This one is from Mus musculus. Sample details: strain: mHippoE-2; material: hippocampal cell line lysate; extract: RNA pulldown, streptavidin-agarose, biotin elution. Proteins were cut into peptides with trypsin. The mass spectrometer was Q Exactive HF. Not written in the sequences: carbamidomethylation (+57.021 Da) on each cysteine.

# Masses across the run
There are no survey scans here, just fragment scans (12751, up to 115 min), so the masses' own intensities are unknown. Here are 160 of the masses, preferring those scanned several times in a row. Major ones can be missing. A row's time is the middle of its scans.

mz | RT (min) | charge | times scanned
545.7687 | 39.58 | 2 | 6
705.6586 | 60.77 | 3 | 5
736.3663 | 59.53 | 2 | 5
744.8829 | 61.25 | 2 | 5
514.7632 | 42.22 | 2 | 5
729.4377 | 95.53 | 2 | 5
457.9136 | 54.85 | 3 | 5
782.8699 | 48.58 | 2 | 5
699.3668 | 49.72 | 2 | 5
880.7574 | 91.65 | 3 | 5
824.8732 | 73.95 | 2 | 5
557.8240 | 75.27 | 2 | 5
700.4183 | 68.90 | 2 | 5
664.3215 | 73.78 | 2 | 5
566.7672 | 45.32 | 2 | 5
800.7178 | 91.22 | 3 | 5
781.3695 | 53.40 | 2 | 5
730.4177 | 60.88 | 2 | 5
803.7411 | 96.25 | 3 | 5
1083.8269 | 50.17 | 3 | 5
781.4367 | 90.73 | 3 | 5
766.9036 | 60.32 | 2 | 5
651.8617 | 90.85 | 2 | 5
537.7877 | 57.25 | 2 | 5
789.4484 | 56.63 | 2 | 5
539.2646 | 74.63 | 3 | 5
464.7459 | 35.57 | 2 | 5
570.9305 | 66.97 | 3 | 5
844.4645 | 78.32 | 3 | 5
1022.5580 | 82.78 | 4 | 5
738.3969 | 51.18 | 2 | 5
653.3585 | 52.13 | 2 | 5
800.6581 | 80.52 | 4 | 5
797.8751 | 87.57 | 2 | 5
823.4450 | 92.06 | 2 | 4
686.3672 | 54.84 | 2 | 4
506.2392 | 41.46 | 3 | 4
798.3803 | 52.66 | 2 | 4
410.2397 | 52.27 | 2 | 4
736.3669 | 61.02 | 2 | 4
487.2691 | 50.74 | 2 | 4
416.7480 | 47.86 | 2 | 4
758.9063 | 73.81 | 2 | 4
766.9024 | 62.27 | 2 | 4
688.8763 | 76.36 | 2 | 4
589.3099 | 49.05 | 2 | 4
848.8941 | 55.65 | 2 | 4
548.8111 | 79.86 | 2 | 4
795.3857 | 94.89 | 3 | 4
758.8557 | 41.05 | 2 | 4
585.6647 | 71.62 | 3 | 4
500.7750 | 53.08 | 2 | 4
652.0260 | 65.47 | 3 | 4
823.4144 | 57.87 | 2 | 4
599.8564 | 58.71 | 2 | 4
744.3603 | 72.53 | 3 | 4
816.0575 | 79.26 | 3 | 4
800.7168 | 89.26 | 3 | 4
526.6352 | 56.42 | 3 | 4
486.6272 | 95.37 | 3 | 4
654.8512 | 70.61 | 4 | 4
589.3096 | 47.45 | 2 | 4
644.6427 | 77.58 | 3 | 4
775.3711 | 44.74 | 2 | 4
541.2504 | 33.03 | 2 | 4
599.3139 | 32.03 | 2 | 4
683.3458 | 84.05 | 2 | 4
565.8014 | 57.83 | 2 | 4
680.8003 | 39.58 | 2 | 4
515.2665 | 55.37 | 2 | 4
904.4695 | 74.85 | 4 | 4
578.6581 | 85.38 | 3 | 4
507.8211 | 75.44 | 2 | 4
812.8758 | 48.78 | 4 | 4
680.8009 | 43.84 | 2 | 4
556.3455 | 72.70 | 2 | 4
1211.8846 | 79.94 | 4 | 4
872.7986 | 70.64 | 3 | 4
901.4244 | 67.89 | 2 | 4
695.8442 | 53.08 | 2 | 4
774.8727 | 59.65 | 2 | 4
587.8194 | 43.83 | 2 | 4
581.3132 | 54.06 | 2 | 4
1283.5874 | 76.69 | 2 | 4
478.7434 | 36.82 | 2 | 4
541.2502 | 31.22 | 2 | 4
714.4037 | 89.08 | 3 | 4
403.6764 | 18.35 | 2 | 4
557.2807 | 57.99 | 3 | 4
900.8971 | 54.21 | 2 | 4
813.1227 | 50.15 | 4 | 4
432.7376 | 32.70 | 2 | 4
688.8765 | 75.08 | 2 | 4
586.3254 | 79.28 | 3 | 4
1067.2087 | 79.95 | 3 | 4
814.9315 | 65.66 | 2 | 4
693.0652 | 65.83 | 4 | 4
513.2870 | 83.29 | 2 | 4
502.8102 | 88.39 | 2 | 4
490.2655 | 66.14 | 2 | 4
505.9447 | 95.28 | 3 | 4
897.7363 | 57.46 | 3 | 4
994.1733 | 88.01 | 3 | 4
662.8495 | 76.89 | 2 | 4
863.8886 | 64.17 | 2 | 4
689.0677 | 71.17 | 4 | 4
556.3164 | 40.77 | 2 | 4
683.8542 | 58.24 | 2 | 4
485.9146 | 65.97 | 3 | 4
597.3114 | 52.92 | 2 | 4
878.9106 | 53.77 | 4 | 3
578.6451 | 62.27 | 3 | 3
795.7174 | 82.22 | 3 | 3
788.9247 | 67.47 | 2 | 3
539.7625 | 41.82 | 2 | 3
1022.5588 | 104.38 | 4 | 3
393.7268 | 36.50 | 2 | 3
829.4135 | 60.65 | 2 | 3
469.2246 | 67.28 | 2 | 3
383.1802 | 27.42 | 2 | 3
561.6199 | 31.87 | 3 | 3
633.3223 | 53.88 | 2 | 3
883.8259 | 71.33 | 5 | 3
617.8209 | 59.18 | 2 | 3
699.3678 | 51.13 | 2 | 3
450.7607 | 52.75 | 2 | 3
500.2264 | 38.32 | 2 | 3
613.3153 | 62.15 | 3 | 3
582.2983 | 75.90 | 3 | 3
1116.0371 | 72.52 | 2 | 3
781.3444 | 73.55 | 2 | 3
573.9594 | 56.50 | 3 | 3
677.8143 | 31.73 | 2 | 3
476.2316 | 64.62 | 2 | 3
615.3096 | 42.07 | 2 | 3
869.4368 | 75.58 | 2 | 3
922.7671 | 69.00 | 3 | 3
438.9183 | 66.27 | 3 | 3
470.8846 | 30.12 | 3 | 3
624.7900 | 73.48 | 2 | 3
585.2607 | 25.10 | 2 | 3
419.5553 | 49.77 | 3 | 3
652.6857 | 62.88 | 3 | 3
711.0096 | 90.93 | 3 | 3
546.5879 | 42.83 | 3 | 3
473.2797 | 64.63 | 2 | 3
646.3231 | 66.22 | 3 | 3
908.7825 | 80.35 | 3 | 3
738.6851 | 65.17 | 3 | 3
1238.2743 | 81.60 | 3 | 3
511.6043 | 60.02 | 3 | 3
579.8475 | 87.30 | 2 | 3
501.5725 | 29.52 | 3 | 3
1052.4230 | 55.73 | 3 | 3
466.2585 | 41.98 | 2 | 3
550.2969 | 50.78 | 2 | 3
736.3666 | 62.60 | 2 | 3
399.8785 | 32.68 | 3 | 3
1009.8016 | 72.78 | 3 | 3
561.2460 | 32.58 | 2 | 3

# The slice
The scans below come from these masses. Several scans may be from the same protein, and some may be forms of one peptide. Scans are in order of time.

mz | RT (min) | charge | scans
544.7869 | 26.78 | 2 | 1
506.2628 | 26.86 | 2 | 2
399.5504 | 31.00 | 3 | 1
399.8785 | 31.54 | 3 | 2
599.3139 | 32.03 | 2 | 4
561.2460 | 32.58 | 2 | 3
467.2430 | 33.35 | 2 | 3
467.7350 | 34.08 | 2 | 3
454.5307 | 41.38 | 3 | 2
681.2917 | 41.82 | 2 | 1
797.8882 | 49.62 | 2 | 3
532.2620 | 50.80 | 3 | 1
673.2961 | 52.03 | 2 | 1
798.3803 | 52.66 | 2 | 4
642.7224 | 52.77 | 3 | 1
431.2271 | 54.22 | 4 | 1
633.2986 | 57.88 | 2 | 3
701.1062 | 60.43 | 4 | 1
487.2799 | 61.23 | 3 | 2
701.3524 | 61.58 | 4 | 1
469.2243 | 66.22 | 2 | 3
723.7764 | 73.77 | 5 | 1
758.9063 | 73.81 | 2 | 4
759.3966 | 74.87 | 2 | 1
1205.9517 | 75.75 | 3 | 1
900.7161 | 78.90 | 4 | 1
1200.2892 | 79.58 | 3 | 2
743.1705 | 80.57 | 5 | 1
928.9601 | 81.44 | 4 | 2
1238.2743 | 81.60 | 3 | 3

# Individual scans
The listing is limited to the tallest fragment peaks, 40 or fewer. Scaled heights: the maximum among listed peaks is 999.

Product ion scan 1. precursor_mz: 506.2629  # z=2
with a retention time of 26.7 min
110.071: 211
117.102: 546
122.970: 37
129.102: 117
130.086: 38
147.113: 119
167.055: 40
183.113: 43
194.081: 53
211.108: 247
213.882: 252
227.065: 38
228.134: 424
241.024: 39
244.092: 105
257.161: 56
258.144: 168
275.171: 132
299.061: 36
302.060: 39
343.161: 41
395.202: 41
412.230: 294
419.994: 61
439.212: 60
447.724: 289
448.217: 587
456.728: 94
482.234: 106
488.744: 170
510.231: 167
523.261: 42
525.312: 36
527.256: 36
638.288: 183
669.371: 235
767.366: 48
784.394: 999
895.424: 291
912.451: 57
Best hit: VQN[Deamidated]GSLHQK (prob. 0.50); VQN[Deamidated]GSIHQK (prob. 0.50)
From: YTH domain-containing family protein 3 (Ythdf3, Q8BYK6) (or a close relative)
Peak labels, assuming the first: 784.39: y7 | 448.22: y8-NH3++ | 228.13: b2 | 412.23: y3 | 895.42: y8-NH3 | 447.72: y8-H2O++ | 211.11: b2-NH3 | 669.37: y6 | 110.07: immonium H | 258.14: y2-NH3 | 275.17: y2 | 147.11: y1 | 129.10: y1-H2O | 244.09: int QN[Deamidated] | 456.73: y8++ | 912.45: y8 | 257.16: y2-H2O | 767.37: y7-NH3 | 343.16: b3 | 395.20: y3-NH3 | 130.09: y1-NH3 | 525.31: y4

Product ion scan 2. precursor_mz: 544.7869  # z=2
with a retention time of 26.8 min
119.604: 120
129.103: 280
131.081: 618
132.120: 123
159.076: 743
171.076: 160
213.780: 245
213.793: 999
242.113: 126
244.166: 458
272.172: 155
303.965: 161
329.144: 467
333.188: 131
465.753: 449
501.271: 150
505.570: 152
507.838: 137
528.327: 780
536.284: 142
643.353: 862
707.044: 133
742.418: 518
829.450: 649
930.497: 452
Best hit: SATSVDQRPK (prob. 0.99)
From: YTH domain-containing family protein 3 (Ythdf3, Q8BYK6)
Peak labels: 643.35: y5 | 528.33: y4 | 159.08: b2 | 829.45: y7 | 131.08: a2 | 742.42: y6 | 329.14: b4-H2O | 244.17: y2 | 930.50: y8 | 465.75: y8++ | 129.10: y1-H2O | 501.27: y9++ | 242.11: b3-H2O

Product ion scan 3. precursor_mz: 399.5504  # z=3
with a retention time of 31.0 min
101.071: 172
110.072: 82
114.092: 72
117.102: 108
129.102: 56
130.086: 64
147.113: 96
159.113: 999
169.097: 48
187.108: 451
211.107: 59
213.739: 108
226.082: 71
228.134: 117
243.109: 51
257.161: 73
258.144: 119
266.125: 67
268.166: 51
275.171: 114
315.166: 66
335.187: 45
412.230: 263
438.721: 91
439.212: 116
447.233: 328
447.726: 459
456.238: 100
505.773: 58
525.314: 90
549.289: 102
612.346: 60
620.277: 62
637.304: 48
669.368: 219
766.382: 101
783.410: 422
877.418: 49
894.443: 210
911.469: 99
Best hit: VSVQNGSIHQK (prob. 0.99)
From: YTH domain-containing family protein 3 (Ythdf3, Q8BYK6)
Peak labels: 159.11: a2 | 447.73: y8-NH3++ | 187.11: b2 | 783.41: y7 | 447.23: y8-H2O++ | 412.23: y3 | 669.37: y6 | 894.44: y8-NH3 | 101.07: immonium Q | 258.14: y2-NH3 | 228.13: int VQ | 275.17: y2 | 549.29: y10++ | 766.38: y7-NH3 | 456.24: y8++ | 911.47: y8 | 147.11: y1 | 525.31: y4 | 110.07: immonium H | 257.16: y2-H2O | 266.13: int HQ | 315.17: int SVQ | 130.09: y1-NH3 | 612.35: y5 | 505.77: y9++ | 129.10: y1-H2O | 243.11: int QN | 268.17: b3-H2O | 169.10: b2-H2O | 335.19: y6++

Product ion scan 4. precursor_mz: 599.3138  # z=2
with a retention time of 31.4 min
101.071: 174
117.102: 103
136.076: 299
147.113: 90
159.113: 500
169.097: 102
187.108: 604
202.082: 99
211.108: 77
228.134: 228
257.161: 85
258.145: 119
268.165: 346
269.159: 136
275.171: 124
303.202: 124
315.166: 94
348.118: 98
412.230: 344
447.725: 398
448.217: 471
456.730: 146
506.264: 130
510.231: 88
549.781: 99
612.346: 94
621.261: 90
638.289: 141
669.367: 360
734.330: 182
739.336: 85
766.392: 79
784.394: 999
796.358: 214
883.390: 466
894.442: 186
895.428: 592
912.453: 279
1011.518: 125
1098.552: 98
Compared with scan 3, this peptide measures about 0.98 Da heavier. Recurring here: scan 3's b2, y1, y2, y3, y5 and y6. Moved by the same mass, divided by the ion's charge: scan 3's y7 to 784.39, y8 to 912.45, y8++ to 456.73, y9++ to 506.26, y10++ to 549.78.
Best hit: VSVQN[Deamidated]GSIHQK (prob. 0.99)
From: YTH domain-containing family protein 3 (Ythdf3, Q8BYK6)
Peak labels: 784.39: y7 | 187.11: b2 | 895.43: y8-NH3 | 159.11: a2 | 448.22: y8-NH3++ | 447.73: y8-H2O++ | 669.37: y6 | 268.17: b3-H2O | 412.23: y3 | 912.45: y8 | 228.13: int VQ | 894.44: y8-H2O | 101.07: immonium Q | 456.73: y8++ | 506.26: y9++ | 1011.52: y9 | 275.17: y2 | 258.15: y2-NH3 | 169.10: b2-H2O | 549.78: y10++ | 1098.55: y10 | 315.17: int SVQ | 612.35: y5 | 147.11: y1 | 257.16: y2-H2O

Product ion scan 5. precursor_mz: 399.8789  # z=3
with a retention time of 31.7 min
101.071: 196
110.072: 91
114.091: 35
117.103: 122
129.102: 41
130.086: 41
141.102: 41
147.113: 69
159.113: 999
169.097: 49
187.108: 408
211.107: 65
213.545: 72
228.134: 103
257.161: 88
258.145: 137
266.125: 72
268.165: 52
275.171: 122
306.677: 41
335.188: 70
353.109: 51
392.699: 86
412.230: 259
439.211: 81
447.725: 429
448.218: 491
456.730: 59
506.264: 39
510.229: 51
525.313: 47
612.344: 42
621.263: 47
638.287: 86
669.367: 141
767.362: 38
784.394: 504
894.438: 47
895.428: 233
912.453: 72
The same neutral mass as scan 4, at another charge and at about the same time. Recurring here: that scan's y2, y3, y5, y6, y7, y8, y8++ and y9++.
Best hit: VSVQN[Deamidated]GSIHQK (prob. 0.99)
From: YTH domain-containing family protein 3 (Ythdf3, Q8BYK6)
Peak labels: 159.11: a2 | 784.39: y7 | 448.22: y8-NH3++ | 447.73: y8-H2O++ | 187.11: b2 | 412.23: y3 | 895.43: y8-NH3 | 101.07: immonium Q | 669.37: y6 | 258.15: y2-NH3 | 275.17: y2 | 228.13: int VQ | 110.07: immonium H | 257.16: y2-H2O | 392.70: y7++ | 266.13: int HQ | 912.45: y8 | 335.19: y6++ | 147.11: y1 | 456.73: y8++ | 268.17: b3-H2O | 169.10: b2-H2O | 894.44: y8-H2O | 525.31: y4 | 612.34: y5 | 306.68: y5++ | 129.10: y1-H2O | 130.09: y1-NH3 | 506.26: y9++ | 767.36: y7-NH3

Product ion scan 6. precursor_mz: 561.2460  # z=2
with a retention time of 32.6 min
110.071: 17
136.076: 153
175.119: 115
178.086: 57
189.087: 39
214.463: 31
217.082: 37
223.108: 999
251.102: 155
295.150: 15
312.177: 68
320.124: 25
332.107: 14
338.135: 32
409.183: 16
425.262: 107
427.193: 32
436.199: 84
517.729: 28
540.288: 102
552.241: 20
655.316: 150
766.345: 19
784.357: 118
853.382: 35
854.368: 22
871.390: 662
Best hit: SYSEDDIHR (prob. 0.99)
From: YTH domain-containing family protein 3 (Ythdf3, Q8BYK6) (or a close relative)
Peak labels: 223.11: a2 | 871.39: y7 | 251.10: b2 | 136.08: immonium Y | 655.32: y5 | 784.36: y6 | 175.12: y1 | 425.26: y3 | 540.29: y4 | 436.20: y7++ | 312.18: y2 | 189.09: int SE-CO | 217.08: int SE | 853.38: y7-H2O | 427.19: y7-H2O++ | 338.14: b3 | 517.73: y8++ | 320.12: b3-H2O | 854.37: y7-NH3 | 552.24: prec-H2O++ | 766.35: y6-H2O | 110.07: immonium H | 295.15: y2-NH3 | 332.11: int SED

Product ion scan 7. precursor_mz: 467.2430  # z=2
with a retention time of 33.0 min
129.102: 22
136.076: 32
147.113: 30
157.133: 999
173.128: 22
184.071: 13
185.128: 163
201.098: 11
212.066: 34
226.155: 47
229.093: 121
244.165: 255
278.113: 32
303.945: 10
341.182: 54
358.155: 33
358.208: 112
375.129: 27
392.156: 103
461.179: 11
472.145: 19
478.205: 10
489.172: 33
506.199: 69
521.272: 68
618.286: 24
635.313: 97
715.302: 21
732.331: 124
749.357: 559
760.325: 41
Best hit: AINNYNPK (prob. 0.99)
From: YTH domain-containing family protein 3 (Ythdf3, Q8BYK6)
Peak labels: 157.13: a2 | 749.36: y6 | 244.17: y2 | 185.13: b2 | 732.33: y6-NH3 | 229.09: int NN | 358.21: y3 | 392.16: int NNY | 635.31: y5 | 506.20: int NNYN | 521.27: y4 | 341.18: y3-NH3 | 226.16: y2-H2O | 278.11: int NY | 136.08: immonium Y | 147.11: y1 | 618.29: y5-NH3 | 129.10: y1-H2O | 201.10: int NN-CO

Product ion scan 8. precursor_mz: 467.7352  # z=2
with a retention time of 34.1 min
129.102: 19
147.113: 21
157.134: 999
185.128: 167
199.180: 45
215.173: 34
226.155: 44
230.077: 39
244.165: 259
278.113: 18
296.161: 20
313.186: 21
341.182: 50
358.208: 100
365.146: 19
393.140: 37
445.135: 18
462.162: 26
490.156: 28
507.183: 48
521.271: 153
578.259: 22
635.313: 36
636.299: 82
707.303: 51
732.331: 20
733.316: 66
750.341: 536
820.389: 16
Compared with scan 7, this peptide measures about 0.98 Da heavier. Shared peaks include scan 7's b2, y1, y2, y3 and y4. Moved by the same mass: scan 7's y5 to 636.30, y6 to 750.34.
Best hit: AINN[Deamidated]YNPK (prob. 0.80); AIN[Deamidated]NYNPK (prob. 0.20)
From: YTH domain-containing family protein 3 (Ythdf3, Q8BYK6)
Peak labels, assuming the first: 157.13: a2 | 750.34: y6 | 244.17: y2 | 185.13: b2 | 521.27: y4 | 358.21: y3 | 636.30: y5 | 733.32: y6-NH3 | 341.18: y3-NH3 | 507.18: int NN[Deamidated]YN | 226.16: y2-H2O | 230.08: int NN[Deamidated] | 393.14: int NN[Deamidated]Y | 147.11: y1 | 129.10: y1-H2O | 278.11: int YN

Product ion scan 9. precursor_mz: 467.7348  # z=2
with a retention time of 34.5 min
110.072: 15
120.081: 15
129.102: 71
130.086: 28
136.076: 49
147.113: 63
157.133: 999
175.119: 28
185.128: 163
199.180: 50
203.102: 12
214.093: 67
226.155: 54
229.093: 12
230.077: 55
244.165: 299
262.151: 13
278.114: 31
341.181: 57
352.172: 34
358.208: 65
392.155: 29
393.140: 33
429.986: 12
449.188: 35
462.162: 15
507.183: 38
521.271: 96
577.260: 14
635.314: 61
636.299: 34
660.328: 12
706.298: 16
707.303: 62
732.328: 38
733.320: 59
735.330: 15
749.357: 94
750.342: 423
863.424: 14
Compared with scan 7, this peptide measures about 0.98 Da heavier. Recurring here: scan 7's b2, y1, y2, y3, y4 and y5. Shifted by that mass: scan 7's y6 to 750.34.
Best hit: AIN[Deamidated]NYNPK (prob. 0.75); AINN[Deamidated]YNPK (prob. 0.20)
From: YTH domain-containing family protein 3 (Ythdf3, Q8BYK6)
Peak labels, assuming the first: 157.13: a2 | 750.34: y6 | 244.17: y2 | 185.13: b2 | 521.27: y4 | 129.10: y1-H2O | 358.21: y3 | 147.11: y1 | 635.31: y5 | 733.32: y6-NH3 | 341.18: y3-NH3 | 230.08: int N[Deamidated]N | 226.16: y2-H2O | 136.08: immonium Y | 507.18: int N[Deamidated]NYN | 393.14: int N[Deamidated]NY | 278.11: int NY | 392.16: int NYN | 130.09: y1-NH3 | 577.26: b5 | 863.42: y7

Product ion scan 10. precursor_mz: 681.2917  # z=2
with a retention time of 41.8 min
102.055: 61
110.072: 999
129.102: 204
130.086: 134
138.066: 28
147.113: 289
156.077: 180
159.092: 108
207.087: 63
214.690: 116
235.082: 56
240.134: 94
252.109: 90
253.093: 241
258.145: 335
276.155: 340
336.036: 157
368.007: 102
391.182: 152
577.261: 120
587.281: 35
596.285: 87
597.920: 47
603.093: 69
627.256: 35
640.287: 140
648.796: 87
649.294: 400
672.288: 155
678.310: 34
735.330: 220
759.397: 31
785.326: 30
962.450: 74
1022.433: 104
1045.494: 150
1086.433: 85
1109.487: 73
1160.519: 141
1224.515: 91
Best hit: HN[Deamidated]M[Oxidation]NIGTWDEK (prob. 0.99)
From: YTH domain-containing family protein 3 (Ythdf3, Q8BYK6)
Peak labels: 110.07: immonium H | 649.29: prec-CH4SO++ | 276.16: y2 | 258.15: y2-H2O | 147.11: y1 | 253.09: b2 | 735.33: y6 | 129.10: y1-H2O | 672.29: prec-H2O++ | 391.18: y3 | 1045.49: y9-CH4SO | 1160.52: y10-CH4SO | 130.09: y1-NH3 | 577.26: y4 | 159.09: immonium W | 1022.43: b9-CH4SO | 1224.52: y10 | 1086.43: b9 | 962.45: y8 | 1109.49: y9 | 102.06: immonium E | 235.08: b2-H2O | 627.26: b5 | 678.31: y5 | 785.33: b7

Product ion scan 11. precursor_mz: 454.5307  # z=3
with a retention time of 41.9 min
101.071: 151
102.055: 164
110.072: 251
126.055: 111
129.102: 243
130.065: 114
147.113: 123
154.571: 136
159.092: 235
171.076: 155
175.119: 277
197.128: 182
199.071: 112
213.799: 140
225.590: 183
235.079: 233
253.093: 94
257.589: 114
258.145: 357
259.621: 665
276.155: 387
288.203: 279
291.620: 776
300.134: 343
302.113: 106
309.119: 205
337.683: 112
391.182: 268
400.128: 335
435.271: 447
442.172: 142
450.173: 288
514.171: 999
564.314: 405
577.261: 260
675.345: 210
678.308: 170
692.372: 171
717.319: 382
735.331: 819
The same neutral mass as scan 10, in a different charge state and at about the same time. The peaks in common include scan 10's b2, y1, y2, y3, y4, y5 and y6.
Best hit: HN[Deamidated]M[Oxidation]NIGTWDEK (prob. 0.98)
From: YTH domain-containing family protein 3 (Ythdf3, Q8BYK6)
Peak labels: 514.17: b4 | 735.33: y6 | 276.16: y2 | 717.32: y6-H2O | 258.15: y2-H2O | 400.13: b3 | 450.17: b4-CH4SO | 391.18: y3 | 577.26: y4 | 110.07: immonium H | 129.10: y1-H2O | 159.09: immonium W | 678.31: y5 | 102.06: immonium E | 147.11: y1 | 257.59: b4++ | 302.11: int WD | 253.09: b2

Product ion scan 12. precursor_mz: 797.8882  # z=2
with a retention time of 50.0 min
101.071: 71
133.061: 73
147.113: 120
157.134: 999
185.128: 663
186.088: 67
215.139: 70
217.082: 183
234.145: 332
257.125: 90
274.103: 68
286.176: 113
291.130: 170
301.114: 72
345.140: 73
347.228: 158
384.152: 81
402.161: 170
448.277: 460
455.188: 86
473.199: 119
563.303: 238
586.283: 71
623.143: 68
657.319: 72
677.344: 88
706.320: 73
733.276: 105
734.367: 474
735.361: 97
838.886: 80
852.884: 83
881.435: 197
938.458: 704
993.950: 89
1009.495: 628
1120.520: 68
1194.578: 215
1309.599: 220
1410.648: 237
Best hit: AITDGQAGFGNDTLSK (prob. 0.99)
From: YTH domain-containing family protein 3 (Ythdf3, Q8BYK6)
Peak labels: 157.13: a2 | 938.46: y9 | 185.13: b2 | 1009.50: y10 | 734.37: y7 | 448.28: y4 | 234.15: y2 | 563.30: y5 | 1410.65: y14 | 1309.60: y13 | 1194.58: y12 | 881.44: y8 | 217.08: int TD | 402.16: int TDGQ | 347.23: y3 | 147.11: y1 | 286.18: b3 | 257.13: int GQA | 677.34: y6 | 657.32: b7 | 301.11: int DGQ | 101.07: immonium Q | 586.28: b6 | 215.14: int IT | 274.10: int TDG | 1120.52: y11-NH3 | 186.09: int GQ

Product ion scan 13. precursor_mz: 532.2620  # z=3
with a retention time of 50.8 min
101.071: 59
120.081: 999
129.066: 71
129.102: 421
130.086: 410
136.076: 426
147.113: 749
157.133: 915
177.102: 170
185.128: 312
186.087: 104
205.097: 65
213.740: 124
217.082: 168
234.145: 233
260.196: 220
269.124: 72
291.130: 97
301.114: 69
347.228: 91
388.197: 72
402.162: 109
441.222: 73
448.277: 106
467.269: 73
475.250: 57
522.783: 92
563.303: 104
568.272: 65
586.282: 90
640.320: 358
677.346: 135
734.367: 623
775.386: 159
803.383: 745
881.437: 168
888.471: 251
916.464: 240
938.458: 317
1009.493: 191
The same neutral mass as scan 12, in a different charge state. Shared peaks include scan 12's y3, y4, y5, y6, y7, y8, y9 and y10.
Best hit: AITDGQAGFGNDTLSK (prob. 0.99)
From: YTH domain-containing family protein 3 (Ythdf3, Q8BYK6)
Peak labels: 120.08: immonium F | 157.13: a2 | 147.11: y1 | 734.37: y7 | 129.10: y1-H2O | 130.09: y1-NH3 | 938.46: y9 | 185.13: b2 | 234.15: y2 | 1009.49: y10 | 177.10: int GF-CO | 217.08: int TD | 881.44: y8 | 677.35: y6 | 402.16: int TDGQ | 448.28: y4 | 186.09: int GQ | 563.30: y5 | 347.23: y3 | 586.28: b6 | 441.22: y8++ | 129.07: int AG | 301.11: int DGQ | 205.10: int GF | 568.27: b6-H2O | 101.07: immonium Q

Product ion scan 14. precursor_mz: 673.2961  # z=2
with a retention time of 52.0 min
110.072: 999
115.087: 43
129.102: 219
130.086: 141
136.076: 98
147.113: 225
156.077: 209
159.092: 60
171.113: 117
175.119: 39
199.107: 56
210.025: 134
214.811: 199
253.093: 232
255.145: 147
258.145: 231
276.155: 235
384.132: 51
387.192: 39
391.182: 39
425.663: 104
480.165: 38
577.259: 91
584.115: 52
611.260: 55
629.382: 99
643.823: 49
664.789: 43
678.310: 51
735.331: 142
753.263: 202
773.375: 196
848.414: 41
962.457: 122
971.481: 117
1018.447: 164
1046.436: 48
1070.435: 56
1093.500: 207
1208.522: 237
Relative to scan 10, this peptide measures about 15.99 Da lighter. The peaks in common include that scan's b2, y1, y2, y3, y4, y5, y6 and y8. Shifted by that mass: scan 10's b5 to 611.26, b9 to 1070.44, y9 to 1093.50, y10 to 1208.52.
Best hit: HN[Deamidated]MNIGTWDEK (prob. 0.99)
From: YTH domain-containing family protein 3 (Ythdf3, Q8BYK6)
Peak labels: 110.07: immonium H | 1208.52: y10 | 276.16: y2 | 253.09: b2 | 258.15: y2-H2O | 147.11: y1 | 129.10: y1-H2O | 1093.50: y9 | 735.33: y6 | 130.09: y1-NH3 | 962.46: y8 | 171.11: int IG | 577.26: y4 | 159.09: immonium W | 1070.44: b9 | 611.26: b5 | 678.31: y5 | 384.13: b3 | 848.41: y7 | 391.18: y3 | 480.17: b4-H2O

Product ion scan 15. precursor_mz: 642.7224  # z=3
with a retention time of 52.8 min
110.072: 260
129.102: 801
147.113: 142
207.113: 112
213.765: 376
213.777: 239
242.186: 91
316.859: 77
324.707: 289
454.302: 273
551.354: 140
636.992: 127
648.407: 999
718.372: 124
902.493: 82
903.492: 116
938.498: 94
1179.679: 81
Best hit: LKPKGNVGIGGSAVPPPPIK (prob. 0.90)
From: YTH domain-containing family protein 3 (Ythdf3, Q8BYK6)
Peak labels: 648.41: y6 | 129.10: y1-H2O | 324.71: y6++ | 454.30: y4 | 147.11: y1 | 551.35: y5 | 242.19: b2 | 1179.68: b13

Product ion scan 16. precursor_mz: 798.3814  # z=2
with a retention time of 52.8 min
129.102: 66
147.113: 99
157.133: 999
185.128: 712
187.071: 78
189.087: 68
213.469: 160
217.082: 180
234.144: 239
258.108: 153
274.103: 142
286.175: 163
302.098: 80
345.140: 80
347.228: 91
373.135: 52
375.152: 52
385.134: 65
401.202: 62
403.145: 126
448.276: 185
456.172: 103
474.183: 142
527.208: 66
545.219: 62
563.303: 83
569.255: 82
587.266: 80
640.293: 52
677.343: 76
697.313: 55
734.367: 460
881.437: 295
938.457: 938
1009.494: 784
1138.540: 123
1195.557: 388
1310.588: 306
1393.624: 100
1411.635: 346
Relative to scan 13, this peptide measures about 0.98 Da heavier. Recurring here: that scan's y3, y4, y5, y6, y7, y8, y9 and y10. Moved by the same mass: scan 13's b6 to 587.27.
Best hit: AITDGQ[Deamidated]AGFGNDTLSK (prob. 0.99)
From: YTH domain-containing family protein 3 (Ythdf3, Q8BYK6)
Peak labels: 157.13: a2 | 938.46: y9 | 1009.49: y10 | 185.13: b2 | 734.37: y7 | 1195.56: y12 | 1411.64: y14 | 1310.59: y13 | 881.44: y8 | 234.14: y2 | 448.28: y4 | 217.08: int TD | 286.18: b3 | 258.11: int GQ[Deamidated]A | 274.10: int TDG | 403.15: int TDGQ[Deamidated] | 1138.54: y11 | 1393.62: y14-H2O | 147.11: y1 | 347.23: y3 | 563.30: y5 | 569.26: b6-H2O | 302.10: int DGQ[Deamidated] | 587.27: b6 | 187.07: int GQ[Deamidated] | 677.34: y6 | 189.09: int TD-CO | 129.10: y1-H2O | 401.20: b4 | 697.31: b8-H2O | 373.14: int DGQ[Deamidated]A | 640.29: b7-H2O

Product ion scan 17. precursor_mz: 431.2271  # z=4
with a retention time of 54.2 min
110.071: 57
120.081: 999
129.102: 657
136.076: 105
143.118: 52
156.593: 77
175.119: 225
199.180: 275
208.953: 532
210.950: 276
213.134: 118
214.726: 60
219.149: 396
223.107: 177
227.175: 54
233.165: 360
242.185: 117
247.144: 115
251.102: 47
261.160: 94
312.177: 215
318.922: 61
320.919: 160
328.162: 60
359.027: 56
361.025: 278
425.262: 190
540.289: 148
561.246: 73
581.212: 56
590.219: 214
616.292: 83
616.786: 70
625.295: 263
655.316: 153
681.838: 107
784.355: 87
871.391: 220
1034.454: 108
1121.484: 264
Relative to scan 6, the neutral mass is about 600.40 Da heavier. Shared peaks include scan 6's y1, y2, y3, y4, y5, y6 and y7.
Best hit: VFIIKSYSEDDIHR (prob. 0.99)
From: YTH domain-containing family protein 3 (Ythdf3, Q8BYK6) (or a close relative)
Peak labels: 120.08: immonium F | 219.15: a2 | 233.17: int FI-CO | 199.18: int II-CO | 1121.48: y9 | 625.30: y10++ | 175.12: y1 | 871.39: y7 | 312.18: y2 | 425.26: y3 | 223.11: int SY-CO | 655.32: y5 | 540.29: y4 | 213.13: y3++ | 242.19: int IK | 247.14: b2 | 1034.45: y8 | 681.84: y11++ | 136.08: immonium Y | 261.16: int FI | 784.36: y6 | 616.29: y10-H2O++ | 156.59: y2++ | 561.25: y9++ | 616.79: y10-NH3++ | 328.16: y5++ | 110.07: immonium H | 227.18: int II | 251.10: int SY

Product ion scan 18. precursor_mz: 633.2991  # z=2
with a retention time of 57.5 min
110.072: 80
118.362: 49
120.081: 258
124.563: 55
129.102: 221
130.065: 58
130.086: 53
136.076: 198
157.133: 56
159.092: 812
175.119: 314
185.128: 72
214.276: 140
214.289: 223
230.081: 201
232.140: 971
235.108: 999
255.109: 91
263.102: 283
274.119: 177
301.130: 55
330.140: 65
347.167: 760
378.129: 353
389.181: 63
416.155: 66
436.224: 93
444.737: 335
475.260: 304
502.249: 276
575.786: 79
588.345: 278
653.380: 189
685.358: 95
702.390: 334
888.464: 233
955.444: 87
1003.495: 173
Best hit: DFDWNLKN[Deamidated]GR (prob. 0.99)
From: YTH domain-containing family protein 3 (Ythdf3, Q8BYK6)
Peak labels: 235.11: a2 | 232.14: y2 | 159.09: immonium W | 347.17: y3 | 378.13: b3 | 444.74: y7++ | 702.39: y6 | 175.12: y1 | 475.26: y4 | 263.10: b2 | 588.35: y5 | 502.25: y8++ | 120.08: immonium F | 888.46: y7 | 1003.50: y8 | 685.36: y6-NH3 | 436.22: y7-NH3++ | 575.79: y9++ | 416.16: int DWN | 330.14: y3-NH3 | 301.13: int WN

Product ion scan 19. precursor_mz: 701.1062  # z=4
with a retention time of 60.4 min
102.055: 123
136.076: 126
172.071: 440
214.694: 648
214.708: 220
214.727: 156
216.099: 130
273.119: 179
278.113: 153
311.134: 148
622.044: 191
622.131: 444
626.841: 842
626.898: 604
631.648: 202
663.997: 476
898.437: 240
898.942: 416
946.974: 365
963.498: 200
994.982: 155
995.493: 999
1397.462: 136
Best hit: GNVGIGGSAVPPPPIKHNM[Oxidation]NIGTWDEK (prob. 0.60)
From: YTH domain-containing family protein 3 (Ythdf3, Q8BYK6), if the peptide is right
Peak labels: 995.49: y17++ | 664.00: y17+++ | 172.07: b2 | 898.94: y15++ M+1 | 946.97: y16++ | 898.44: y15++ | 631.65: y16+++ | 963.50: y17-CH4SO++ | 273.12: int GGSA | 311.13: b4-NH3 | 216.10: int GSA | 102.06: immonium E

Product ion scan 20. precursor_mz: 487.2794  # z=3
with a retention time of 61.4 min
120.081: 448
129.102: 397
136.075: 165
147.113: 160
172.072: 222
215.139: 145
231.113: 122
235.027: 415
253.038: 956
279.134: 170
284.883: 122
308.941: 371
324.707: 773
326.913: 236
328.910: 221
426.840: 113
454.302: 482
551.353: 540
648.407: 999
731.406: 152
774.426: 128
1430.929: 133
Against scan 15, the neutral mass is about 466.33 Da lighter. The peaks in common include that scan's y1, y4, y5, y6 and y6++.
Best hit: GNVGIGGSAVPPPPIK (prob. 0.90)
From: YTH domain-containing family protein 3 (Ythdf3, Q8BYK6)
Peak labels: 648.41: y6 | 324.71: y6++ | 551.35: y5 | 454.30: y4 | 129.10: y1-H2O | 172.07: b2 | 147.11: y1

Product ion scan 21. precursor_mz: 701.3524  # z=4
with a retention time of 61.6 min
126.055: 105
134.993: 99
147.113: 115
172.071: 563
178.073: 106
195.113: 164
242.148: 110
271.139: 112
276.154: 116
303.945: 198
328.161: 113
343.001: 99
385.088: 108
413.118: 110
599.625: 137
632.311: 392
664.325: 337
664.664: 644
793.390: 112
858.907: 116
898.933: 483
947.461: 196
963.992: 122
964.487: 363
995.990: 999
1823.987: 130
Best hit: GNVGIGGSAVPPPPIKHN[Deamidated]M[Oxidation]NIGTWDEK (prob. 0.40); GNVGIGGSAVPPPPIKHNM[Oxidation]N[Deamidated]IGTWDEK (prob. 0.40)
From: YTH domain-containing family protein 3 (Ythdf3, Q8BYK6), if the peptide is right
Peak labels, assuming the first: 995.99: y17++ | 664.66: y17+++ M+1 | 172.07: b2 | 898.93: y15++ | 664.33: y17+++ | 947.46: y16++ | 195.11: int PP | 599.63: y15+++ | 963.99: y17-CH4SO++ | 276.15: y2 | 147.11: y1 | 328.16: b4 | 271.14: b3

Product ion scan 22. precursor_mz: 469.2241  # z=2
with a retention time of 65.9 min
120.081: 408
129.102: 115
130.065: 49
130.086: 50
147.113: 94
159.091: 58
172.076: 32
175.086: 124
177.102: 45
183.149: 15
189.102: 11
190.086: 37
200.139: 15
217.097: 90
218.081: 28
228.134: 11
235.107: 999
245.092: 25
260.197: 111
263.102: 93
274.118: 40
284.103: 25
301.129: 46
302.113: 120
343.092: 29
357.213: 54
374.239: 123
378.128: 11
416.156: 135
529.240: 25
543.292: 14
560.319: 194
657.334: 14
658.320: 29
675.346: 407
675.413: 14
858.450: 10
Against scan 18, this peptide measures about 328.15 Da lighter. Shared peaks include that scan's b2 and b3. Moved by the same mass: scan 18's y4 to 147.11 (y1 here), y5 to 260.20 (y2 here), y6 to 374.24 (y3 here), y7 to 560.32 (y4 here), y8 to 675.35 (y5 here).
Best hit: DFDWNLK (prob. 0.99)
From: YTH domain-containing family protein 3 (Ythdf3, Q8BYK6) (or a close relative)
Peak labels: 235.11: a2 | 120.08: immonium F | 675.35: y5 | 560.32: y4 | 416.16: int DWN | 374.24: y3 | 302.11: int DW | 129.10: y1-H2O | 260.20: y2 | 147.11: y1 | 263.10: b2 | 159.09: immonium W | 357.21: y3-NH3 | 130.09: y1-NH3 | 301.13: int WN | 274.12: int DW-CO | 658.32: y5-NH3 | 245.09: b2-H2O | 529.24: int DWNL | 200.14: int NL-CO | 657.33: y5-H2O | 543.29: y4-NH3 | 378.13: b3 | 228.13: int NL

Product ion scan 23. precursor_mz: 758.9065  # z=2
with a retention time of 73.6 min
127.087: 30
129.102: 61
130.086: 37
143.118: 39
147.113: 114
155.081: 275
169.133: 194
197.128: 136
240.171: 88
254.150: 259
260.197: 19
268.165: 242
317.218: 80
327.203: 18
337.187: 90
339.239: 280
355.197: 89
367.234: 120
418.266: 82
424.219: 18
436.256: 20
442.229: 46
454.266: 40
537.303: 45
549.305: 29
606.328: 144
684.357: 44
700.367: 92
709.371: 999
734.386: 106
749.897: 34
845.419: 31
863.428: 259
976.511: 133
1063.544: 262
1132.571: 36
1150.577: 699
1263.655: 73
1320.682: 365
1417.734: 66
Best hit: VPGISSIEQGMTGLK (prob. 0.99)
From: YTH domain-containing family protein 3 (Ythdf3, Q8BYK6)
Peak labels: 709.37: y14++ | 1150.58: y11 | 1320.68: y13 | 339.24: a4 | 155.08: int PG | 1063.54: y10 | 254.15: b3 | 863.43: y8 | 268.17: int PGI | 169.13: a2 | 606.33: y6 | 197.13: b2 | 976.51: y9 | 367.23: b4 | 147.11: y1 | 734.39: y7 | 700.37: y14-H2O++ | 355.20: int PGIS | 418.27: y4 | 317.22: y3 | 1263.66: y12 | 1417.73: y14 | 129.10: y1-H2O | 442.23: int PGISS | 454.27: b5 | 130.09: y1-NH3 | 1132.57: y11-H2O | 749.90: prec-H2O++ | 845.42: y8-H2O | 127.09: int PG-CO | 549.31: y5 | 436.26: b5-H2O | 260.20: y2

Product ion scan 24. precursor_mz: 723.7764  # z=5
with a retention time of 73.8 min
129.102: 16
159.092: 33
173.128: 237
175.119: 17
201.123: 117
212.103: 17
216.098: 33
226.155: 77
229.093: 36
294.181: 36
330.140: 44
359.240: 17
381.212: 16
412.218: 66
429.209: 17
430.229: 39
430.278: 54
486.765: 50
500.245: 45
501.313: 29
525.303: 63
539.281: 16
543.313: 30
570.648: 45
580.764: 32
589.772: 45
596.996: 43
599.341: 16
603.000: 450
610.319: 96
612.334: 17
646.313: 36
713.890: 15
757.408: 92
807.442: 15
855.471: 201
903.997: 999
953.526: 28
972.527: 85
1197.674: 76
Best hit: TVGTALSSSGM[Oxidation]TSIATNNVPPVSSAAPKPTSWAAIAR (prob. 0.90)
From: YTH domain-containing family protein 3 (Ythdf3, Q8BYK6)
Peak labels: 904.00: y18++ | 603.00: y18+++ | 173.13: a2 | 855.47: y17++ | 201.12: b2 | 757.41: y15++ | 972.53: y9 | 226.16: int PK | 1197.67: y11 | 412.22: b5-H2O | 525.30: b6-H2O | 430.28: y4 | 486.77: y9++ | 570.65: y17+++ | 330.14: int TNN | 430.23: b5 | 294.18: int VPP | 229.09: int NN | 159.09: immonium W | 216.10: int TN | 543.31: b6 | 501.31: y5 | 953.53: y19++ | 359.24: y3 | 612.33: b7-H2O | 175.12: y1 | 429.21: int TNNV | 599.34: y11++ | 381.21: int PPVS | 539.28: int PPVSSA | 713.89: y14++

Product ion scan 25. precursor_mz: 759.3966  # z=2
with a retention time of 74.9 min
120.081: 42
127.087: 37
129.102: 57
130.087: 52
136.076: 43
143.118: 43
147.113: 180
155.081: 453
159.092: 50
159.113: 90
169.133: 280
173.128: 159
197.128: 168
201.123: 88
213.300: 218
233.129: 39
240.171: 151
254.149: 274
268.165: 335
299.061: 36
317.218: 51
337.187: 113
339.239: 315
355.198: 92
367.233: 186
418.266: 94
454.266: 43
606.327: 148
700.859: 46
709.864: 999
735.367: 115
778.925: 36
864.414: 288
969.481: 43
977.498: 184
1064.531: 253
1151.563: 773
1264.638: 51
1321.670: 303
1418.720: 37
Against scan 23, the neutral mass is about 0.98 Da heavier. Shared peaks include scan 23's b2, b3, b4, b5, y1, y3, y4 and y6. Moved by the same mass: scan 23's y7 to 735.37, y8 to 864.41, y9 to 977.50, y10 to 1064.53, y11 to 1151.56.
Best hit: VPGISSIEQ[Deamidated]GMTGLK (prob. 0.99)
From: YTH domain-containing family protein 3 (Ythdf3, Q8BYK6)
Peak labels: 709.86: y14++ | 1151.56: y11 | 155.08: int PG | 268.17: int PGI | 339.24: a4 | 1321.67: y13 | 864.41: y8 | 169.13: a2 | 254.15: b3 | 1064.53: y10 | 367.23: b4 | 977.50: y9 | 147.11: y1 | 197.13: b2 | 173.13: int IS-CO | 606.33: y6 | 735.37: y7 | 418.27: y4 | 355.20: int PGIS | 201.12: int IS | 129.10: y1-H2O | 130.09: y1-NH3 | 317.22: y3 | 1264.64: y12 | 700.86: y14-H2O++ | 454.27: b5 | 969.48: b10 | 127.09: int PG-CO | 1418.72: y14

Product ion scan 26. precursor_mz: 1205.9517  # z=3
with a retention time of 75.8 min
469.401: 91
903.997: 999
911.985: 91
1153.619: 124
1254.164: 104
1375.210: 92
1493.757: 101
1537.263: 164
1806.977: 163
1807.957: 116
Best hit: TVGTALSSSGM[Oxidation]TSIATN[Deamidated]NVPPVSSAAPKPTSWAAIAR (prob. 0.20); TVGTALSSSGM[Oxidation]TSIATNN[Deamidated]VPPVSSAAPKPTSWAAIAR (prob. 0.20); TVGTALSSSGM[Oxidation]TSIATNNVPPVSSAAPKPTSWAAIAR selected as M+1 (prob. 0.05)
From: YTH domain-containing family protein 3 (Ythdf3, Q8BYK6), if the peptide is right
Peak labels, assuming the first: 904.00: y18++ | 1537.26: y31++ | 1806.98: y18 | 1254.16: y25++ | 1493.76: y30++

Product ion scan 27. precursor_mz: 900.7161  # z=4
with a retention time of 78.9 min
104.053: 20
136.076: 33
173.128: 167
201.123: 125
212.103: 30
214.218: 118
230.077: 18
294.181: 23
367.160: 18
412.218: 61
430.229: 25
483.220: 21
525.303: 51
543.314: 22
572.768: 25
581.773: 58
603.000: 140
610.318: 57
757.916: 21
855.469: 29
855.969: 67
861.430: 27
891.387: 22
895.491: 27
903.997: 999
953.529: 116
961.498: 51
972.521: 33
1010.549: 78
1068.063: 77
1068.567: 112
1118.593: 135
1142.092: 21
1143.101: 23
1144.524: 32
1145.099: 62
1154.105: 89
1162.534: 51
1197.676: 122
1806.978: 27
Relative to scan 24, the neutral mass is about 15.01 Da lighter. Shared peaks include scan 24's b5, b6, y9, y11, y17++, y18++, y18+++ and y19++.
Best hit: TVGTALSSSGMTSIATN[Deamidated]NVPPVSSAAPKPTSWAAIAR (prob. 0.80); TVGTALSSSGMTSIATNN[Deamidated]VPPVSSAAPKPTSWAAIAR (prob. 0.05)
From: YTH domain-containing family protein 3 (Ythdf3, Q8BYK6)
Peak labels, assuming the first: 904.00: y18++ | 173.13: a2 | 603.00: y18+++ | 1118.59: y22++ | 201.12: b2 | 1197.68: y11 | 953.53: y19++ | 1068.57: y21++ M+1 | 1154.11: y23++ | 1010.55: y20++ | 1068.06: y21++ | 1145.10: y23-H2O++ | 412.22: b5-H2O | 1162.53: b13-H2O | 525.30: b6-H2O | 972.52: y9 | 855.47: y17++ | 1806.98: y18 | 861.43: b10 | 895.49: y18-NH3++ | 430.23: b5 | 294.18: int VPP | 543.31: b6 | 104.05: immonium M | 230.08: int N[Deamidated]N

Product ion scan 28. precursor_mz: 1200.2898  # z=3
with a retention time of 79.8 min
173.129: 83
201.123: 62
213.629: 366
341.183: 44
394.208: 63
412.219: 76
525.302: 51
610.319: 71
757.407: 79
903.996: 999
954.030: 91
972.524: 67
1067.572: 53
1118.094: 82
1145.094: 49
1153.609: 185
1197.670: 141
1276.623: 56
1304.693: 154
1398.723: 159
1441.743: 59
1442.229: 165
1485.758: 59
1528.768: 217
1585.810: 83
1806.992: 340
Compared with scan 24, this peptide measures about 16.00 Da lighter. Shared peaks include scan 24's b2, y9, y11, y15++ and y18++.
Best hit: TVGTALSSSGMTSIATNNVPPVSSAAPKPTSWAAIAR (prob. 0.90)
From: YTH domain-containing family protein 3 (Ythdf3, Q8BYK6)
Peak labels: 904.00: y18++ | 1806.99: y18 | 1528.77: y31++ | 1153.61: y23++ | 1197.67: y11 | 173.13: a2 | 1118.09: y22++ | 757.41: y15++ | 412.22: b5-H2O | 972.52: y9 | 201.12: b2 | 1441.74: y29++ | 1067.57: y21++ | 525.30: b6-H2O | 1145.09: y23-NH3++ | 341.18: b4-H2O

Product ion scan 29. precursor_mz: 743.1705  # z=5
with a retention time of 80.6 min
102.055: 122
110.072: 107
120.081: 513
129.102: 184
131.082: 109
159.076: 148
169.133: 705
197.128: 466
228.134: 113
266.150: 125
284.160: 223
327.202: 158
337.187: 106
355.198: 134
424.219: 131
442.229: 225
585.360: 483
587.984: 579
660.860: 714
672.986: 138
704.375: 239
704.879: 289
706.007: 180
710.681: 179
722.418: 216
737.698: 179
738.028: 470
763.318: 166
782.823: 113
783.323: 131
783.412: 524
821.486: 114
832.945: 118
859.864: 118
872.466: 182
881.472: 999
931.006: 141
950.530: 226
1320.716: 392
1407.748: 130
Best hit: GTGFNQNNGTGSENFGLGVVPVSASPSSVEVHPVLEK (prob. 0.90)
From: YTH domain-containing family protein 3 (Ythdf3, Q8BYK6)
Peak labels: 881.47: y17++ | 660.86: y12++ | 169.13: int VP-CO | 587.98: y17+++ | 783.41: y15++ | 120.08: immonium F | 585.36: y5 | 197.13: int VP | 1320.72: y12 | 704.88: y13++ M+1 | 704.38: y13++ | 950.53: y8 | 442.23: int PVSAS | 284.16: int PVS | 722.42: y6 | 129.10: y1-H2O | 872.47: y17-H2O++ | 327.20: int GLGV | 159.08: b2 | 931.01: y18++ | 355.20: int PVSA | 1407.75: y13 | 266.15: int PVS-H2O | 102.06: immonium E | 832.95: y16++ | 821.49: y7 | 228.13: int GLG | 131.08: a2 | 110.07: immonium H

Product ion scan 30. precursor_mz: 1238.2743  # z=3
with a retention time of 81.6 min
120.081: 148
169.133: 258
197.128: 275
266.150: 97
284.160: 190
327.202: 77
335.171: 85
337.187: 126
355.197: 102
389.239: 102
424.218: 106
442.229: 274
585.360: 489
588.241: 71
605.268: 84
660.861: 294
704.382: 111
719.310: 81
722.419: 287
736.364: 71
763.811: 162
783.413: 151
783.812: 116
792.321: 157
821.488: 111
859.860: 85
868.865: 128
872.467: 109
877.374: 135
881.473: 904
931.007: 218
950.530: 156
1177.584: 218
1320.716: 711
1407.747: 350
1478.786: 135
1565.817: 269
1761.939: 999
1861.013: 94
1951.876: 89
Relative to scan 29, this peptide measures about 0.98 Da heavier. The peaks in common include that scan's y8, y12, y12++, y13, y13++, y15++, y17++ and y18++.
Best hit: GTGFNQNN[Deamidated]GTGSENFGLGVVPVSASPSSVEVHPVLEK (prob. 0.70); GTGFNQNNGTGSEN[Deamidated]FGLGVVPVSASPSSVEVHPVLEK (prob. 0.10)
From: YTH domain-containing family protein 3 (Ythdf3, Q8BYK6), if the peptide is right
Peak labels, assuming the first: 1761.94: y17 | 881.47: y17++ | 1320.72: y12 | 585.36: y5 | 1407.75: y13 | 660.86: y12++ | 722.42: y6 | 197.13: int VP | 442.23: int PVSAS | 1565.82: y15 | 169.13: int VP-CO | 931.01: y18++ | 284.16: int PVS | 950.53: y8 | 783.41: y15++ | 120.08: immonium F | 1478.79: y14 | 821.49: y7 | 704.38: y13++ | 872.47: y17-H2O++ | 389.24: y3 | 355.20: int PVSA | 266.15: int PVS-H2O | 1861.01: y18 | 1951.88: b20 | 605.27: b6 | 719.31: b7 | 327.20: int GLGV | 588.24: b6-NH3

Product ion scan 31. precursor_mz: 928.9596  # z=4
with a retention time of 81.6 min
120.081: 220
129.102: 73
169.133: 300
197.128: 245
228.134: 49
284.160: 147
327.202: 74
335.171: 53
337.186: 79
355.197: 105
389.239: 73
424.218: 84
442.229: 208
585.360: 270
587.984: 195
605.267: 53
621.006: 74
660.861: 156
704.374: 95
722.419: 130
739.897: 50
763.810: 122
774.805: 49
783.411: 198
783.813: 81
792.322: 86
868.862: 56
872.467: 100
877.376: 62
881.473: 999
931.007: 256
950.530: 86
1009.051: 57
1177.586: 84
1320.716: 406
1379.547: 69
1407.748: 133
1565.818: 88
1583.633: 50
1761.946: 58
Against scan 29, this peptide measures about 0.99 Da heavier. Recurring here: that scan's y12, y12++, y13, y13++, y15++, y17++, y17+++ and y18++.
Best hit: GTGFNQNN[Deamidated]GTGSENFGLGVVPVSASPSSVEVHPVLEK (prob. 0.60); GTGFNQN[Deamidated]NGTGSENFGLGVVPVSASPSSVEVHPVLEK (prob. 0.10); GTGFNQNNGTGSEN[Deamidated]FGLGVVPVSASPSSVEVHPVLEK (prob. 0.10)
From: YTH domain-containing family protein 3 (Ythdf3, Q8BYK6), if the peptide is right
Peak labels, assuming the first: 881.47: y17++ | 1320.72: y12 | 169.13: int VP-CO | 585.36: y5 | 931.01: y18++ | 197.13: int VP | 120.08: immonium F | 442.23: int PVSAS | 783.41: y15++ | 587.98: y17+++ | 660.86: y12++ | 284.16: int PVS | 1407.75: y13 | 722.42: y6 | 355.20: int PVSA | 872.47: y17-H2O++ | 704.37: y13++ | 1565.82: y15 | 950.53: y8 | 621.01: y18+++ | 327.20: int GLGV | 129.10: y1-H2O | 389.24: y3 | 1379.55: b14 | 1761.95: y17 | 1009.05: y20++ | 605.27: b6 | 1583.63: b16 | 739.90: y14++ | 228.13: int GLG

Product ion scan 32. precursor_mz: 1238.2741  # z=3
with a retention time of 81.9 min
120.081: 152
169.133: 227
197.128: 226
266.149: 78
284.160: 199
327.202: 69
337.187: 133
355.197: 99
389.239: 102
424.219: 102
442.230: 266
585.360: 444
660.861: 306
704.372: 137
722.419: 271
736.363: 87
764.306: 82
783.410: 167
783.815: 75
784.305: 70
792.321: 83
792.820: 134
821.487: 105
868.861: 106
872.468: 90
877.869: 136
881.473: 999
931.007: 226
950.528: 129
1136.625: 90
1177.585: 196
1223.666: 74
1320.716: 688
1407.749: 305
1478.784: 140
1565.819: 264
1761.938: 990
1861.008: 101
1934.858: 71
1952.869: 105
Against scan 29, the neutral mass is about 0.98 Da heavier. The peaks in common include that scan's y8, y12, y12++, y13, y13++, y15++, y17++ and y18++.
Best hit: GTGFNQNN[Deamidated]GTGSENFGLGVVPVSASPSSVEVHPVLEK (prob. 0.50); GTGFNQN[Deamidated]NGTGSENFGLGVVPVSASPSSVEVHPVLEK (prob. 0.10); GTGFN[Deamidated]QNNGTGSENFGLGVVPVSASPSSVEVHPVLEK (prob. 0.10); GTGFNQNNGTGSEN[Deamidated]FGLGVVPVSASPSSVEVHPVLEK (prob. 0.10)
From: YTH domain-containing family protein 3 (Ythdf3, Q8BYK6)
Peak labels, assuming the first: 881.47: y17++ | 1761.94: y17 | 1320.72: y12 | 585.36: y5 | 660.86: y12++ | 1407.75: y13 | 722.42: y6 | 442.23: int PVSAS | 1565.82: y15 | 169.13: int VP-CO | 197.13: int VP | 931.01: y18++ | 284.16: int PVS | 783.41: y15++ | 120.08: immonium F | 1478.78: y14 | 704.37: y13++ | 950.53: y8 | 821.49: y7 | 389.24: y3 | 1861.01: y18 | 355.20: int PVSA | 1136.63: y10 | 872.47: y17-H2O++ | 266.15: int PVS-H2O | 1223.67: y11 | 1934.86: b20-NH3 | 327.20: int GLGV

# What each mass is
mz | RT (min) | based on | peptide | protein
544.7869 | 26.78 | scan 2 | SATSVDQRPK | Ythdf3
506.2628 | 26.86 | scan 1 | VQN[Deamidated]GSLHQK (I or L uncertain) | Ythdf3 (or a close relative)
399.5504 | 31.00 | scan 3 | VSVQNGSIHQK | Ythdf3
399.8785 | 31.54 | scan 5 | VSVQN[Deamidated]GSIHQK | Ythdf3
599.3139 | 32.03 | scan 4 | VSVQN[Deamidated]GSIHQK | Ythdf3
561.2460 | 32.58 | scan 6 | SYSEDDIHR | Ythdf3 (or a close relative)
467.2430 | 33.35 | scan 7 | AINNYNPK | Ythdf3
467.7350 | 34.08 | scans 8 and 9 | AINN[Deamidated]YNPK (site uncertain) | Ythdf3
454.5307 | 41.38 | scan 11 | HN[Deamidated]M[Oxidation]NIGTWDEK | Ythdf3
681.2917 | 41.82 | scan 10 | HN[Deamidated]M[Oxidation]NIGTWDEK | Ythdf3
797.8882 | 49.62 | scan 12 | AITDGQAGFGNDTLSK | Ythdf3
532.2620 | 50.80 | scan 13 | AITDGQAGFGNDTLSK | Ythdf3
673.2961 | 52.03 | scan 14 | HN[Deamidated]MNIGTWDEK | Ythdf3
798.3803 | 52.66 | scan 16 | AITDGQ[Deamidated]AGFGNDTLSK | Ythdf3
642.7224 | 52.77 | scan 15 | LKPKGNVGIGGSAVPPPPIK | Ythdf3
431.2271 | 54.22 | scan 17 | VFIIKSYSEDDIHR | Ythdf3 (or a close relative)
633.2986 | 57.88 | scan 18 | DFDWNLKN[Deamidated]GR | Ythdf3
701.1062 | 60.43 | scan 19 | GNVGIGGSAVPPPPIKHNM[Oxidation]NIGTWDEK (uncertain) | Ythdf3, if the peptide is right
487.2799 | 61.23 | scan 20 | GNVGIGGSAVPPPPIK | Ythdf3
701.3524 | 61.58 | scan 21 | GNVGIGGSAVPPPPIKHN[Deamidated]M[Oxidation]NIGTWDEK (only a guess) | Ythdf3, if the peptide is right
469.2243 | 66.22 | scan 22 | DFDWNLK | Ythdf3 (or a close relative)
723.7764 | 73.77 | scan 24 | TVGTALSSSGM[Oxidation]TSIATNNVPPVSSAAPKPTSWAAIAR | Ythdf3
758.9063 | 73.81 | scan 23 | VPGISSIEQGMTGLK | Ythdf3
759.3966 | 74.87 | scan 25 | VPGISSIEQ[Deamidated]GMTGLK | Ythdf3
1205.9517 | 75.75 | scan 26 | TVGTALSSSGM[Oxidation]TSIATN[Deamidated]NVPPVSSAAPKPTSWAAIAR (only a guess) | Ythdf3, if the peptide is right
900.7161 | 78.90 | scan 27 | TVGTALSSSGMTSIATN[Deamidated]NVPPVSSAAPKPTSWAAIAR (site uncertain) | Ythdf3
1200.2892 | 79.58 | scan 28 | TVGTALSSSGMTSIATNNVPPVSSAAPKPTSWAAIAR | Ythdf3
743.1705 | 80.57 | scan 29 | GTGFNQNNGTGSENFGLGVVPVSASPSSVEVHPVLEK | Ythdf3
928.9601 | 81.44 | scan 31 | GTGFNQNN[Deamidated]GTGSENFGLGVVPVSASPSSVEVHPVLEK (uncertain) | Ythdf3, if the peptide is right
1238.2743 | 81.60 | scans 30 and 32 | GTGFNQNN[Deamidated]GTGSENFGLGVVPVSASPSSVEVHPVLEK (uncertain) | Ythdf3, if the peptide is right

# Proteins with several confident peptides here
- Scans 1, 2, 3, 4, 5, 6, 7, 8, 9, 10, 11, 12, 13, 14, 15, 16, 17, 18, 20, 22, 23, 24, 25, 27, 28, 29 and 32: 15 peptides of YTH domain-containing family protein 3 (Ythdf3, Q8BYK6). These scans cover residues 2-11, 17-27, 165-195, 207-243, 252-282, 361-397 and 400-431 of its 585 residues. 4 of the peptides could also come from a close relative. Scans 19, 21, 26, 30 and 31 may belong here too.